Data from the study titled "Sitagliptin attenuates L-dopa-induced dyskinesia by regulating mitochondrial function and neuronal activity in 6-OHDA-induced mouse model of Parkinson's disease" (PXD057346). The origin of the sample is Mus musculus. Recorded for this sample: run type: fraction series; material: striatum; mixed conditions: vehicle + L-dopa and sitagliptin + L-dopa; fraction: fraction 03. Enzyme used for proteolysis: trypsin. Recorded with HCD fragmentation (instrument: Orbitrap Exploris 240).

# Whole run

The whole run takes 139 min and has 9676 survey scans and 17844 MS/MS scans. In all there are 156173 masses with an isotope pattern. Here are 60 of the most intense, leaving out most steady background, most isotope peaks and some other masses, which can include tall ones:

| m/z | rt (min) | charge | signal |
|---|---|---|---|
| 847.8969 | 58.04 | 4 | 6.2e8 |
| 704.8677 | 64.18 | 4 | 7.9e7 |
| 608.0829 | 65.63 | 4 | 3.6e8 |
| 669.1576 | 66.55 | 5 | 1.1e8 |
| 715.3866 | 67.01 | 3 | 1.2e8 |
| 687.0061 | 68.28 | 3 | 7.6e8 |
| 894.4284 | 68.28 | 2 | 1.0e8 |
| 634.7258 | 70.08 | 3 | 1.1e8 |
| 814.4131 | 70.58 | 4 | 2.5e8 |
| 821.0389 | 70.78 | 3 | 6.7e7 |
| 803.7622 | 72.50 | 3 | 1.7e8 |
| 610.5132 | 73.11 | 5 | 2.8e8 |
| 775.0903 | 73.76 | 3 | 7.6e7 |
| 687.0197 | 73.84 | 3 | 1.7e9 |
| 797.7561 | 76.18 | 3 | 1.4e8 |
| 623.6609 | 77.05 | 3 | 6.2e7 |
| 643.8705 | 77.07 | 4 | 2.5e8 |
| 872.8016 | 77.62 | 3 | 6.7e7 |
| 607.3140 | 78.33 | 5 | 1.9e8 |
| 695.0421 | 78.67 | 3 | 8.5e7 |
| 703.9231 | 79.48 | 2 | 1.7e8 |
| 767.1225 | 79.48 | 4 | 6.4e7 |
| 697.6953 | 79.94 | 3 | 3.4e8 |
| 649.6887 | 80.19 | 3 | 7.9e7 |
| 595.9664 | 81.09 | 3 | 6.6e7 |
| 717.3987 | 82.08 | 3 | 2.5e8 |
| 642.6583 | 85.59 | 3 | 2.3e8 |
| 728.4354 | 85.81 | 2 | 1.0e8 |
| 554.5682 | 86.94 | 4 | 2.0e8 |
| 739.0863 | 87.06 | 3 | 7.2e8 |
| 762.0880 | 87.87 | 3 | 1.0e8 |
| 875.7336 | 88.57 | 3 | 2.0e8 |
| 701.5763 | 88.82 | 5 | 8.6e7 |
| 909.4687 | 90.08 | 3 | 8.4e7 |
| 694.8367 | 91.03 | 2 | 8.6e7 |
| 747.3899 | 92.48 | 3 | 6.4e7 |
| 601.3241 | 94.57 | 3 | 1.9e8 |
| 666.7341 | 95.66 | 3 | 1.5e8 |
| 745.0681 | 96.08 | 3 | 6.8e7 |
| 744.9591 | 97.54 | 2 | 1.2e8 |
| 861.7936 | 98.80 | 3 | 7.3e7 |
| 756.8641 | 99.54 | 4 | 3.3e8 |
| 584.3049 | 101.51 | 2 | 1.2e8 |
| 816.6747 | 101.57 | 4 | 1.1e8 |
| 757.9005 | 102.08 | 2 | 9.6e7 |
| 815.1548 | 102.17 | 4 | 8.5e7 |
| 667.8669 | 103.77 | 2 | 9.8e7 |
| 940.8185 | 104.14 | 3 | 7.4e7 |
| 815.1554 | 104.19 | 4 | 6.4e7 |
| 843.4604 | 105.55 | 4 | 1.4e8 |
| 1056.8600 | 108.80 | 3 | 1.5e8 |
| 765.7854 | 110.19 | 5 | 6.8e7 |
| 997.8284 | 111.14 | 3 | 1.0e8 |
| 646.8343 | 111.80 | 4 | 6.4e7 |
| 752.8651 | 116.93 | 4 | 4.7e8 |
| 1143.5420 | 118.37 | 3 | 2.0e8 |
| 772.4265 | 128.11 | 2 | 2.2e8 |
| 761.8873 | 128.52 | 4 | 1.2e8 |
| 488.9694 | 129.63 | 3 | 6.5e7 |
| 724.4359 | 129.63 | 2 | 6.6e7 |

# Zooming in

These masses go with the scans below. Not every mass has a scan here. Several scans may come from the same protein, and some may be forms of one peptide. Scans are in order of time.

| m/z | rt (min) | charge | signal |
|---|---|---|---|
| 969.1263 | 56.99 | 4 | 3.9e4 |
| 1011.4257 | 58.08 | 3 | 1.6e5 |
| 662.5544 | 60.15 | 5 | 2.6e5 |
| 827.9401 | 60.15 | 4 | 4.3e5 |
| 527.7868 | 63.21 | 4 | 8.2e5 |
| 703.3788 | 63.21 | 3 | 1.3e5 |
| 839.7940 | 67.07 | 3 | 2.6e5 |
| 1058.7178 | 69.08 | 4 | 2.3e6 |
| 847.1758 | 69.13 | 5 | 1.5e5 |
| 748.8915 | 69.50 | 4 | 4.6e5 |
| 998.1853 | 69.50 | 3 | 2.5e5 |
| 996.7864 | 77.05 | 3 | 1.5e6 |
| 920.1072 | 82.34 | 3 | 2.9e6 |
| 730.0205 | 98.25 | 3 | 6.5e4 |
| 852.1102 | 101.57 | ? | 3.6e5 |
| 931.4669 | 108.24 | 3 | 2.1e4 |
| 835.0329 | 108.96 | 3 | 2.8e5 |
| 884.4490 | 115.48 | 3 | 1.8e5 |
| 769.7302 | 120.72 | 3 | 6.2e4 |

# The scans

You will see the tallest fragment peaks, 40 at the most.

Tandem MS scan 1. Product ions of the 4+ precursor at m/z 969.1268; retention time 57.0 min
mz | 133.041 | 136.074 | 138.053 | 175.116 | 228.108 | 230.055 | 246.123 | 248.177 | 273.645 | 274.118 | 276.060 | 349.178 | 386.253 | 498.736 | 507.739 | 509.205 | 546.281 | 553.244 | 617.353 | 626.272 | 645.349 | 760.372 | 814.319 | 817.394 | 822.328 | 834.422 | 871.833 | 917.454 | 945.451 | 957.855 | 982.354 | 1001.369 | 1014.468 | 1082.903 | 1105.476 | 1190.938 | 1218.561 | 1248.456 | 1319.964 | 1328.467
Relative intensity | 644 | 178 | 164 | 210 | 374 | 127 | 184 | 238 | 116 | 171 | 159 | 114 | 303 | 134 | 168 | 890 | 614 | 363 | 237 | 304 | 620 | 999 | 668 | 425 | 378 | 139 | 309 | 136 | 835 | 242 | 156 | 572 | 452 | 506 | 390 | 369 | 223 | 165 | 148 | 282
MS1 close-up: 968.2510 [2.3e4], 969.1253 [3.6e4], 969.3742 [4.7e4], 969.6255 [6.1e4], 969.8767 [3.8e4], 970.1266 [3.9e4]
Fragment matches: y1 (175.116) | y3 (349.178) | y4 (509.205) | y7 (822.328) | y8 (982.354) | y10 2+ (626.272) | y13 2+ (814.319) | y14 2+ (871.833) | y16 2+ (957.855) | y17 2+ (1001.369) | y18 2+ (1082.903) | y20 2+ (1190.938) | y21 2+ (1248.456) | y22 2+ (1328.467) | b2 (386.253) | b3 (546.281) | b4 (645.349) | b5 (760.372) | b6 (817.394) | b7 (945.451) | b8 (1105.476) | b9 (1218.561) | a4 (617.353) | a7 (917.454) | int. C[+57.0215]I-CO (246.123) | int. C[+57.0215]I (274.118) | int. C[+57.0215]D (276.060) | imm. C(cam) (133.041) | imm. Y (136.074)
Putative IDs:
  [+229.1629]-GVC[+57.0215]VDGQC[+57.0215]IC[+57.0215]DSEYSGDDC[+57.0215]SELRC[+57.0215]PTDC[+57.0215]SSR: near certain

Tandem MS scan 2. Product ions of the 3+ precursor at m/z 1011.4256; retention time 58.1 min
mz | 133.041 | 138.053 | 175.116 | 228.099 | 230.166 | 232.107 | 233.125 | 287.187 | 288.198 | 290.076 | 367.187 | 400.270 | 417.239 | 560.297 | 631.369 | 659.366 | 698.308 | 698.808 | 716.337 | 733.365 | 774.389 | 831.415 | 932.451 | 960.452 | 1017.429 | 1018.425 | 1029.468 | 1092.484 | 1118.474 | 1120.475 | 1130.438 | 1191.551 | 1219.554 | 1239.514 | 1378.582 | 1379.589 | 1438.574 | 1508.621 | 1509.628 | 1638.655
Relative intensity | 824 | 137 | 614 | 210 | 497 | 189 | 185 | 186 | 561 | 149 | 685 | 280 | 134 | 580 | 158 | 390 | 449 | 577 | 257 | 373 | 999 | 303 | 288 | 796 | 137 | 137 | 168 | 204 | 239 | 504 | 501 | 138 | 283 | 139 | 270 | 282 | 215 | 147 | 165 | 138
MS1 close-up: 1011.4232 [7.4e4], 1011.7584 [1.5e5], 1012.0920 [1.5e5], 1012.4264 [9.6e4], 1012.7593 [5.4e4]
Fragment matches: y1 (175.116) | y2 (288.198) | y3 (417.239) | y5 (733.365) | y5 2+ (367.187) | y11 2+ (698.308) | b1 (287.187) | b2 (400.270) | b3 (560.297) | b4 (659.366) | b5 (774.389) | b6 (831.415) | b7 (960.452) | b8 (1120.475) | b9 (1219.554) | b11 (1508.621) | y5-NH3 (716.337) | y8-NH3 (1017.429) | y9-NH3 (1118.474) | y11-NH3 (1378.582) | a4 (631.369) | a7 (932.451) | a8 (1092.484) | a9 (1191.551) | int. EC[+57.0215] (290.076) | imm. C(cam) (133.041) | intact tag (230.166) | y11 2+ isotope (698.808) | y8-NH3 isotope (1018.425) | y11-NH3 isotope (1379.589) | b11 isotope (1509.628)
Putative IDs:
  [+229.1629]-GLC[+57.0215]VDGEC[+57.0215]VC[+57.0215]EEPYTGEDC[+57.0215]RELR: near certain

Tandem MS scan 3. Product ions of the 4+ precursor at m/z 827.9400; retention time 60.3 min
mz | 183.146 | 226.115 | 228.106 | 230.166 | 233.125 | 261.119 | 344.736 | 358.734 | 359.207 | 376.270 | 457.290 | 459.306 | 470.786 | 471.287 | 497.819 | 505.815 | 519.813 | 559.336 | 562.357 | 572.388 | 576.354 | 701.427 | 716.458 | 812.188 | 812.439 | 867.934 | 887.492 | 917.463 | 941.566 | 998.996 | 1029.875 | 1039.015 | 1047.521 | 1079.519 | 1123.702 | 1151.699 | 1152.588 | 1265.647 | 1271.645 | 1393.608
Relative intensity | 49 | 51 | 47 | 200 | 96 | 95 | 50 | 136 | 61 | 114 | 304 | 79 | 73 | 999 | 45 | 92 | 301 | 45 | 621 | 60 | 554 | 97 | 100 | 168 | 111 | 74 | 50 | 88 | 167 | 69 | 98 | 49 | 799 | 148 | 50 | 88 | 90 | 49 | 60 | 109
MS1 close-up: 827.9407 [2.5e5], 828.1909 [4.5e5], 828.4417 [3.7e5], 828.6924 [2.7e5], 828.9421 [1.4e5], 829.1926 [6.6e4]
Fragment matches: y1 (376.270) | y17 2+ (1079.519) | b1 (359.207) | b2 (716.458) | b2 2+ (358.734) | b4 (941.566) | b4 2+ (471.287) | b5 2+ (519.813) | b6 (1151.699) | b6 2+ (576.354) | y2-CH4SO (459.306) | y3-CH4SO (572.388) | y4-CH4SO (701.427) | y6-CH4SO (887.492) | y10-CH4SO (1271.645) | y17-CH4SO 2+ (1047.521) | a6 (1123.702) | int. PQ (226.115) | int. PY-CO (233.125) | int. PY (261.119) | intact tag (230.166)
Putative IDs:
  [+229.1629]-EK[+229.1629]PQPIPYVYGSRGPTEADELM[+15.9949]K[+229.1629]: very likely

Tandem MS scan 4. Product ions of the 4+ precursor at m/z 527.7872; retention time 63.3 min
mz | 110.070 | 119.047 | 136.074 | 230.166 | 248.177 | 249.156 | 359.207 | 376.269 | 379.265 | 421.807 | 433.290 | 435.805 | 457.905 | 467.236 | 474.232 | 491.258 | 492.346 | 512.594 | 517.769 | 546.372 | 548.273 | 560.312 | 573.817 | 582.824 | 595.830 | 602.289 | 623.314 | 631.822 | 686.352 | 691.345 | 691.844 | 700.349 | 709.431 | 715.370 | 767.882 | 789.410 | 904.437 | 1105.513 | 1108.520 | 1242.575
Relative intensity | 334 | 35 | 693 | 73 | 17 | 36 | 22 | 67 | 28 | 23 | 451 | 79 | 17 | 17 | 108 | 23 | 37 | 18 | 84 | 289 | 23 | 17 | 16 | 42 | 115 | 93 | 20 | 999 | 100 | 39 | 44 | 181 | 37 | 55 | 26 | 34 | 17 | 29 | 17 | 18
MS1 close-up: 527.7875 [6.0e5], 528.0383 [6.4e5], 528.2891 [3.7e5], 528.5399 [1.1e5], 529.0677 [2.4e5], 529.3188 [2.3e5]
Fragment matches: y1 (376.269) | y2 (433.290) | y3 (546.372) | y4 (709.431) | b1 (359.207) | b2 (474.232) | b3 (602.289) | b4 (715.370) | b6 2+ (517.769) | b8 2+ (631.822) | b9 2+ (700.349) | b9 3+ (467.236) | b8-NH3 2+ (623.314) | b9-H2O 2+ (691.345) | b9-NH3 2+ (691.844) | int. YRID (548.273) | imm. H (110.070) | imm. Y (136.074) | intact tag (230.166)
Putative IDs:
  [+229.1629]-EDQIYRIDHYLGK[+229.1629]: near certain

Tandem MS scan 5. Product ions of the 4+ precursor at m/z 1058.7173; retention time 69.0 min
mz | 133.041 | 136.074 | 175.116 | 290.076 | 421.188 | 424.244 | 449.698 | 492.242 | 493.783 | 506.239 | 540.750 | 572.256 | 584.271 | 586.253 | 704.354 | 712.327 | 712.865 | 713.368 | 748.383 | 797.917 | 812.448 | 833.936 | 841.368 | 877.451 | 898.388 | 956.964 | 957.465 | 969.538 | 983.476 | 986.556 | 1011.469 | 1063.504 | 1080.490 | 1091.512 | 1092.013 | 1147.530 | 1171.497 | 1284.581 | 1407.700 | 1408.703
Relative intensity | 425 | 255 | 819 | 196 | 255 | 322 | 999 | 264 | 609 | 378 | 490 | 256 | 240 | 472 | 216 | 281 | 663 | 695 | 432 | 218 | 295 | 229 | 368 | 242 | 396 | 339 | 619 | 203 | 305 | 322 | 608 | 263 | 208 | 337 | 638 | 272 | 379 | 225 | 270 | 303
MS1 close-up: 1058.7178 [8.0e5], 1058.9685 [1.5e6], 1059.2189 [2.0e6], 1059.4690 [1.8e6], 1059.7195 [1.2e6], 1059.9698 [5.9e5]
Fragment matches: y1 (175.116) | y9 (986.556) | y9 2+ (493.783) | y13 2+ (712.865) | y14 2+ (748.383) | y15 2+ (797.917) | y18 2+ (956.964) | y21 2+ (1091.512) | b2 (424.244) | b3 (584.271) | b4 (712.327) | b5 (841.368) | b5 2+ (421.188) | b6 (898.388) | b6 2+ (449.698) | b7 (1011.469) | b7 2+ (506.239) | b8 (1171.497) | b8 2+ (586.253) | b9 (1284.581) | y9-NH3 (969.538) | y13-NH3 (1407.700) | y13-NH3 2+ (704.354) | a7 (983.476) | int. C[+57.0215]E (290.076) | imm. C(cam) (133.041) | imm. Y (136.074) | y13 2+ isotope (713.368) | y18 2+ isotope (957.465) | y21 2+ isotope (1092.013) | y13-NH3 isotope (1408.703)
Putative IDs:
  [+229.1629]-GHC[+57.0215]QEGLC[+57.0215]IC[+57.0215]EEGYQGPDC[+57.0215]SAVAPPEDLRVAGISDR: very likely

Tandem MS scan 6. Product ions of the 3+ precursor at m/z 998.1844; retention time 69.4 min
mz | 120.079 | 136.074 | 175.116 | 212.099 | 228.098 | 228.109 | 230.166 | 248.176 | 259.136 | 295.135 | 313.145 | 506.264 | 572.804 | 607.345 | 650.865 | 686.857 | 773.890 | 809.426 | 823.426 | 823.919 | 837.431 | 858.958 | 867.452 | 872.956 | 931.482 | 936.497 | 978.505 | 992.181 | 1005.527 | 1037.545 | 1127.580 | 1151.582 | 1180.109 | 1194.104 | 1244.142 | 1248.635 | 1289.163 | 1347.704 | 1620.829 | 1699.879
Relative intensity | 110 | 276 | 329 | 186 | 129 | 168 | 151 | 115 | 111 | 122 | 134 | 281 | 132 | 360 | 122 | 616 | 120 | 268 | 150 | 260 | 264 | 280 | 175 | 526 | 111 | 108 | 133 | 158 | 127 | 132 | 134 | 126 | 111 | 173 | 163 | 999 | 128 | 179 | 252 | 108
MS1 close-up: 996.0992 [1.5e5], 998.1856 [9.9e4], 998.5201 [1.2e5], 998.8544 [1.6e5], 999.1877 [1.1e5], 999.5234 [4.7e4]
Fragment matches: y1 (175.116) | y5 (607.345) | y7 (837.431) | y8 (936.497) | y9 (1037.545) | y10 (1151.582) | y11 (1248.635) | y12 (1347.704) | y15 (1620.829) | y23 2+ (1244.142) | b4 (506.264) | b8 (931.482) | b10 2+ (572.804) | b12 2+ (686.857) | b14 2+ (773.890) | b15 2+ (823.426) | b16 2+ (872.956) | b18 2+ (978.505) | y2-NH3 (259.136) | b10-NH3 (1127.580) | precursor-H2O 3+ (992.181) | int. PN (212.099) | int. PNT-H2O (295.135) | int. PNT (313.145) | imm. F (120.079) | imm. Y (136.074)
Putative IDs:
  VSYRPTQVGRLDSSVVPNTVTEFAITR: very likely

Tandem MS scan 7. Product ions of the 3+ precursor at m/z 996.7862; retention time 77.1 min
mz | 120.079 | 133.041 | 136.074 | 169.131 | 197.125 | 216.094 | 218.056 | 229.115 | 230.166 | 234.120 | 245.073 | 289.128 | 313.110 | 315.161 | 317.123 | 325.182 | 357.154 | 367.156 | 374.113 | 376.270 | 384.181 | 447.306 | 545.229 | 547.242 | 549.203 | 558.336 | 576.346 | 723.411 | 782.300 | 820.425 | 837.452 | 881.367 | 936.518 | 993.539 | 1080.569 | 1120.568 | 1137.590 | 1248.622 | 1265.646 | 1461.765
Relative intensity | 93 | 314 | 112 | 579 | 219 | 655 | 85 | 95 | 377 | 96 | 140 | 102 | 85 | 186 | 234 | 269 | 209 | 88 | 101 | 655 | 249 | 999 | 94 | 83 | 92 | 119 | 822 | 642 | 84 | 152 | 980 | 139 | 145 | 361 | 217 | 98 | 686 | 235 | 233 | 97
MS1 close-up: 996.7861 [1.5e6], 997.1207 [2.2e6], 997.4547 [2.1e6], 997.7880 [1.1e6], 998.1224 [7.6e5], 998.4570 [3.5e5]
Fragment matches: y1 (376.270) | y2 (447.306) | y3 (576.346) | y4 (723.411) | y5 (837.452) | y6 (936.518) | y7 (993.539) | y8 (1080.569) | y9 (1137.590) | y10 (1265.646) | y12 (1461.765) | b2 (216.094) | b3 (315.161) | b7 (782.300) | b8 (881.367) | y3-H2O (558.336) | y5-NH3 (820.425) | y9-NH3 (1120.568) | y10-NH3 (1248.622) | b4-H2O (384.181) | b5-H2O (547.242) | int. PV-CO (169.131) | int. PV (197.125) | int. C[+57.0215]G (218.056) | int. LD (229.115) | int. DE (245.073) | int. C[+57.0215]GV (317.123) | int. PVQ (325.182) | int. C[+57.0215]PV (357.154) | int. DEE (374.113) | imm. F (120.079) | imm. C(cam) (133.041) | imm. Y (136.074) | intact tag (230.166)
Putative IDs:
  TNVSYC[+57.0215]GVLDEEC[+57.0215]PVQGSGVNFEAK[+229.1629]: near certain

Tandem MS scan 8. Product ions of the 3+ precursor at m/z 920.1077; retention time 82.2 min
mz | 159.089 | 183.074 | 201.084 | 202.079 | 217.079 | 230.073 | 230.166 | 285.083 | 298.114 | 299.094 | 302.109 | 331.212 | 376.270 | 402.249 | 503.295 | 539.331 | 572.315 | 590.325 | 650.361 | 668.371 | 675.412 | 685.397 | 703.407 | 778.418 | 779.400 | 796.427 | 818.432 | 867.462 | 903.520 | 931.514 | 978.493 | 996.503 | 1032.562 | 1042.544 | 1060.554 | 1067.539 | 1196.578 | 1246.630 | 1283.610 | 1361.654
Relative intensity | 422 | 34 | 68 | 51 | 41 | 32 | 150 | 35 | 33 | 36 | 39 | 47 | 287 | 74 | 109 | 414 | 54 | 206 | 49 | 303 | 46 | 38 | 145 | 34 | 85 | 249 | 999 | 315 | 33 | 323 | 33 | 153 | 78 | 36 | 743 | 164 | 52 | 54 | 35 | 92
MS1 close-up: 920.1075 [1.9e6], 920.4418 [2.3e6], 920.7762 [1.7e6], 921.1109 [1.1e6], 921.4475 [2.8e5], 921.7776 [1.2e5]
Fragment matches: y1 (376.270) | y2 (539.331) | y3 (668.371) | y4 (796.427) | y5 (867.462) | y6 (996.503) | y7 (1067.539) | y8 (1196.578) | y9 (1283.610) | b1 (331.212) | b2 (402.249) | b3 (503.295) | b4 (590.325) | b5 (703.407) | b6 (818.432) | b7 (931.514) | b8 (1060.554) | b9 (1246.630) | b10 (1361.654) | y3-H2O (650.361) | y4-H2O (778.418) | y4-NH3 (779.400) | y6-H2O (978.493) | b4-H2O (572.315) | b5-H2O (685.397) | b8-H2O (1042.544) | a5 (675.412) | a7 (903.520) | a8 (1032.562) | int. EA-H2O (183.074) | int. EA (201.084) | int. NS (202.079) | int. SE (217.079) | int. DN (230.073) | int. WD (302.109) | imm. W (159.089) | intact tag (230.166)
Putative IDs:
  [+229.1629]-TATSLDLEWDNSEAEAQEYK[+229.1629]: near certain

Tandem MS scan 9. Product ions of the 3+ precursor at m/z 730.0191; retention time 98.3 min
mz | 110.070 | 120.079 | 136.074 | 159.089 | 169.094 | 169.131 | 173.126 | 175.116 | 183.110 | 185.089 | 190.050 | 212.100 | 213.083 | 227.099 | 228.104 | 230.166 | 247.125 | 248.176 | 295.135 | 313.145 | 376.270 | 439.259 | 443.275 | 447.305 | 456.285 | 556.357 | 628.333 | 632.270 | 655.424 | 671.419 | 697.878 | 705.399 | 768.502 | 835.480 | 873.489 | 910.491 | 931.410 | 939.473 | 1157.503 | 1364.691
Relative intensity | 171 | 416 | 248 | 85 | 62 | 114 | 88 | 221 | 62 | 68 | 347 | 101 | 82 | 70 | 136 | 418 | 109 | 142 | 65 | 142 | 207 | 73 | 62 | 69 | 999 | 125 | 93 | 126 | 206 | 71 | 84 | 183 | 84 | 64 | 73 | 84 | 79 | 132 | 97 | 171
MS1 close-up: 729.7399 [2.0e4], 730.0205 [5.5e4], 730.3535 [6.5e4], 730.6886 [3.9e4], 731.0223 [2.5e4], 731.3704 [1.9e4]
Fragment matches: y1 (175.116) | y4 (456.285) | b1 (190.050) | y4-NH3 (439.259)
Putative IDs:
  [+42.0106]-M[+15.9949]DPNTIIEALRGTM[+15.9949]DPALR: toss-up

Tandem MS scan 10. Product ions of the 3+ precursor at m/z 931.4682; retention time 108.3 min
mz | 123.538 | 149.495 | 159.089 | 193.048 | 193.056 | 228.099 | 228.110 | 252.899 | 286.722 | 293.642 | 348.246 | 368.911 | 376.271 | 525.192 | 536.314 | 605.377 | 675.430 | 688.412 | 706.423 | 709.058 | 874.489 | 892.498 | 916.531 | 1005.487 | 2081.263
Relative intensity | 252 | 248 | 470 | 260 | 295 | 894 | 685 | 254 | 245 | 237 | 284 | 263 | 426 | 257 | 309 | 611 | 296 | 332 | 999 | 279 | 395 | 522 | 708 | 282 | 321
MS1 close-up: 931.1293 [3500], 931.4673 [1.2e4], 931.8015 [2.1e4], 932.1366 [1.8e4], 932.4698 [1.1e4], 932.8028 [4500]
Fragment matches: y1 (376.271) | y3 (675.430) | y6 (916.531) | b3 (605.377) | b4 (706.423) | b5 (892.498) | b4-H2O (688.412) | b5-H2O (874.489) | imm. W (159.089)
Putative IDs:
  [+229.1629]-VYLTWPVPNC[+57.0215]AEGC[+57.0215]PGSWIK[+229.1629]: very likely

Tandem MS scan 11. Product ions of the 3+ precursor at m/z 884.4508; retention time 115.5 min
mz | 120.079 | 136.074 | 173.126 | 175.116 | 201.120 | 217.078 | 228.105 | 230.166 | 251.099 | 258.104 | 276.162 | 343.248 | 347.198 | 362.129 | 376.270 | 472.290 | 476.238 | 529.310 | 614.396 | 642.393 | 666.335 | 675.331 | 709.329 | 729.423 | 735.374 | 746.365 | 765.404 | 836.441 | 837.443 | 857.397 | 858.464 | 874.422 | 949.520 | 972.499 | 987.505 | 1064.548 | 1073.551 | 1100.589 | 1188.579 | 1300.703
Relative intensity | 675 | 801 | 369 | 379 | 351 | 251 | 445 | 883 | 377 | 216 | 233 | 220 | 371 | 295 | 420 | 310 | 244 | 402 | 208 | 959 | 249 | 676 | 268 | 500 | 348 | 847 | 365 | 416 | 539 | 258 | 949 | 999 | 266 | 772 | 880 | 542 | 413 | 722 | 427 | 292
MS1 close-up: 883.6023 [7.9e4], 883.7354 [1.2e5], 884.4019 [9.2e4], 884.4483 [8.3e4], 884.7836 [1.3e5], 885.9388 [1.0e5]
Fragment matches: y1 (175.116) | y2 (276.162) | y3 (347.198) | y4 (476.238) | y6 (675.331) | y7 (746.365) | y8 (874.422) | y9 (987.505) | y10 (1100.589) | y12 (1300.703) | b1 (343.248) | b2 (472.290) | b3 (529.310) | b4 (642.393) | b5 (729.423) | b6 (858.464) | b7 (972.499) | b8 (1073.551) | b9 (1188.579) | y8-NH3 (857.397) | a4 (614.396) | int. LS-CO (173.126) | int. LS (201.120) | int. SE (217.078) | int. QE (258.104) | imm. Y (136.074) | intact tag (230.166)
Putative IDs:
  [+229.1629]-LEGLSENTDYTVLLQAAQEATR: near certain

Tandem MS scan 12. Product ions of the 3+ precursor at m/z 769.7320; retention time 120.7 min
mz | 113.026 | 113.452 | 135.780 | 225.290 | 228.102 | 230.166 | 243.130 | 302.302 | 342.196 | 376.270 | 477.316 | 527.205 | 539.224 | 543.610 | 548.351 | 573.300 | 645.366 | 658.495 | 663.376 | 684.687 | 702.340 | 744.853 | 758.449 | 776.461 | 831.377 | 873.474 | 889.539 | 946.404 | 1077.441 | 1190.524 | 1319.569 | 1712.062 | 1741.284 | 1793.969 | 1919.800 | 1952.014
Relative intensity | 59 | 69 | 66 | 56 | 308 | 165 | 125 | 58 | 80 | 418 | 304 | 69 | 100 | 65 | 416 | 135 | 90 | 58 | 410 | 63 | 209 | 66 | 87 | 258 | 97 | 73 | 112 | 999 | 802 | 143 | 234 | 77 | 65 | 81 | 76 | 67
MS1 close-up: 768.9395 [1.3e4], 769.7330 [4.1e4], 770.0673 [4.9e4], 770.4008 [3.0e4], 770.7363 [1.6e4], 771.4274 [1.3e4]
Fragment matches: y1 (376.270) | y2 (477.316) | y3 (548.351) | y4 (663.376) | y5 (776.461) | y6 (889.539) | b2 (573.300) | b3 (702.340) | b4 (831.377) | b5 (946.404) | b6 (1077.441) | b6 2+ (539.224) | b7 (1190.524) | b8 (1319.569) | y4-H2O (645.366) | y5-H2O (758.449) | int. LE (243.130) | int. LEV (342.196) | intact tag (230.166)
Putative IDs:
  [+229.1629]-DK[+100.0160]EEDMLEVLLDATK[+229.1629]: very likely

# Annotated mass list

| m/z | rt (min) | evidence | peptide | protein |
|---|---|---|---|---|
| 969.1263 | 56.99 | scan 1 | [+229.1629]-GVC[+57.0215]VDGQC[+57.0215]IC[+57.0215]DSEYSGDDC[+57.0215]SELRC[+57.0215]PTDC[+57.0215]SSR | Tnr |
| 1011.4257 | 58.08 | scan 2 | [+229.1629]-GLC[+57.0215]VDGEC[+57.0215]VC[+57.0215]EEPYTGEDC[+57.0215]RELR | Tnr |
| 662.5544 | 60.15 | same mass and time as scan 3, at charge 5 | [+229.1629]-EK[+229.1629]PQPIPYVYGSRGPTEADELM[+15.9949]K[+229.1629] | G6pdx |
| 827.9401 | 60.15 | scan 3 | [+229.1629]-EK[+229.1629]PQPIPYVYGSRGPTEADELM[+15.9949]K[+229.1629] | G6pdx |
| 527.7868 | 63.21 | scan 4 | [+229.1629]-EDQIYRIDHYLGK[+229.1629] | G6pdx |
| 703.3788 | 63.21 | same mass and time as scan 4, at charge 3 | [+229.1629]-EDQIYRIDHYLGK[+229.1629] | G6pdx |
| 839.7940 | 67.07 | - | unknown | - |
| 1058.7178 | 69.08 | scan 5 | [+229.1629]-GHC[+57.0215]QEGLC[+57.0215]IC[+57.0215]EEGYQGPDC[+57.0215]SAVAPPEDLRVAGISDR | Tnr |
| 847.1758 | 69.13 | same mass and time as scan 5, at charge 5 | [+229.1629]-GHC[+57.0215]QEGLC[+57.0215]IC[+57.0215]EEGYQGPDC[+57.0215]SAVAPPEDLRVAGISDR | Tnr |
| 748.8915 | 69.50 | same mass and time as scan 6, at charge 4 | VSYRPTQVGRLDSSVVPNTVTEFAITR | Tnr |
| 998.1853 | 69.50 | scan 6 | VSYRPTQVGRLDSSVVPNTVTEFAITR | Tnr |
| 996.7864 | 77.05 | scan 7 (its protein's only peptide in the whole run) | TNVSYC[+57.0215]GVLDEEC[+57.0215]PVQGSGVNFEAK[+229.1629] | Cacnb3 (rests on one peptide) |
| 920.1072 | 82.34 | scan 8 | [+229.1629]-TATSLDLEWDNSEAEAQEYK[+229.1629] | Tnr |
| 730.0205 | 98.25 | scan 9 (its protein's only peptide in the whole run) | [+42.0106]-M[+15.9949]DPNTIIEALRGTM[+15.9949]DPALR (uncertain) | Ipo7, if the peptide is right (rests on one peptide) |
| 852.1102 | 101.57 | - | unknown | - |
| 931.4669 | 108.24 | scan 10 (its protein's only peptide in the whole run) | [+229.1629]-VYLTWPVPNC[+57.0215]AEGC[+57.0215]PGSWIK[+229.1629] | Gnptab (rests on one peptide) |
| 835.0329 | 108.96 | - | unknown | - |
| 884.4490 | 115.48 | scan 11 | [+229.1629]-LEGLSENTDYTVLLQAAQEATR | Tnr |
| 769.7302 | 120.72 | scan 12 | [+229.1629]-DK[+100.0160]EEDMLEVLLDATK[+229.1629] | Tnr |

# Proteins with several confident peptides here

- Scans 1, 2, 5, 6, 8, 11 and 12: 7 peptides of Tenascin-R (Tnr, Q8BYI9). These scans cover residues 212-265, 305-340, 606-625, 812-826, 896-922 and 1096-1117 of its 1358 residues.
- Scans 3 and 4: 2 peptides of Glucose-6-phosphate 1-dehydrogenase X (G6pdx, Q00612). These scans cover residues 193-205 and 475-497 of its 515 residues.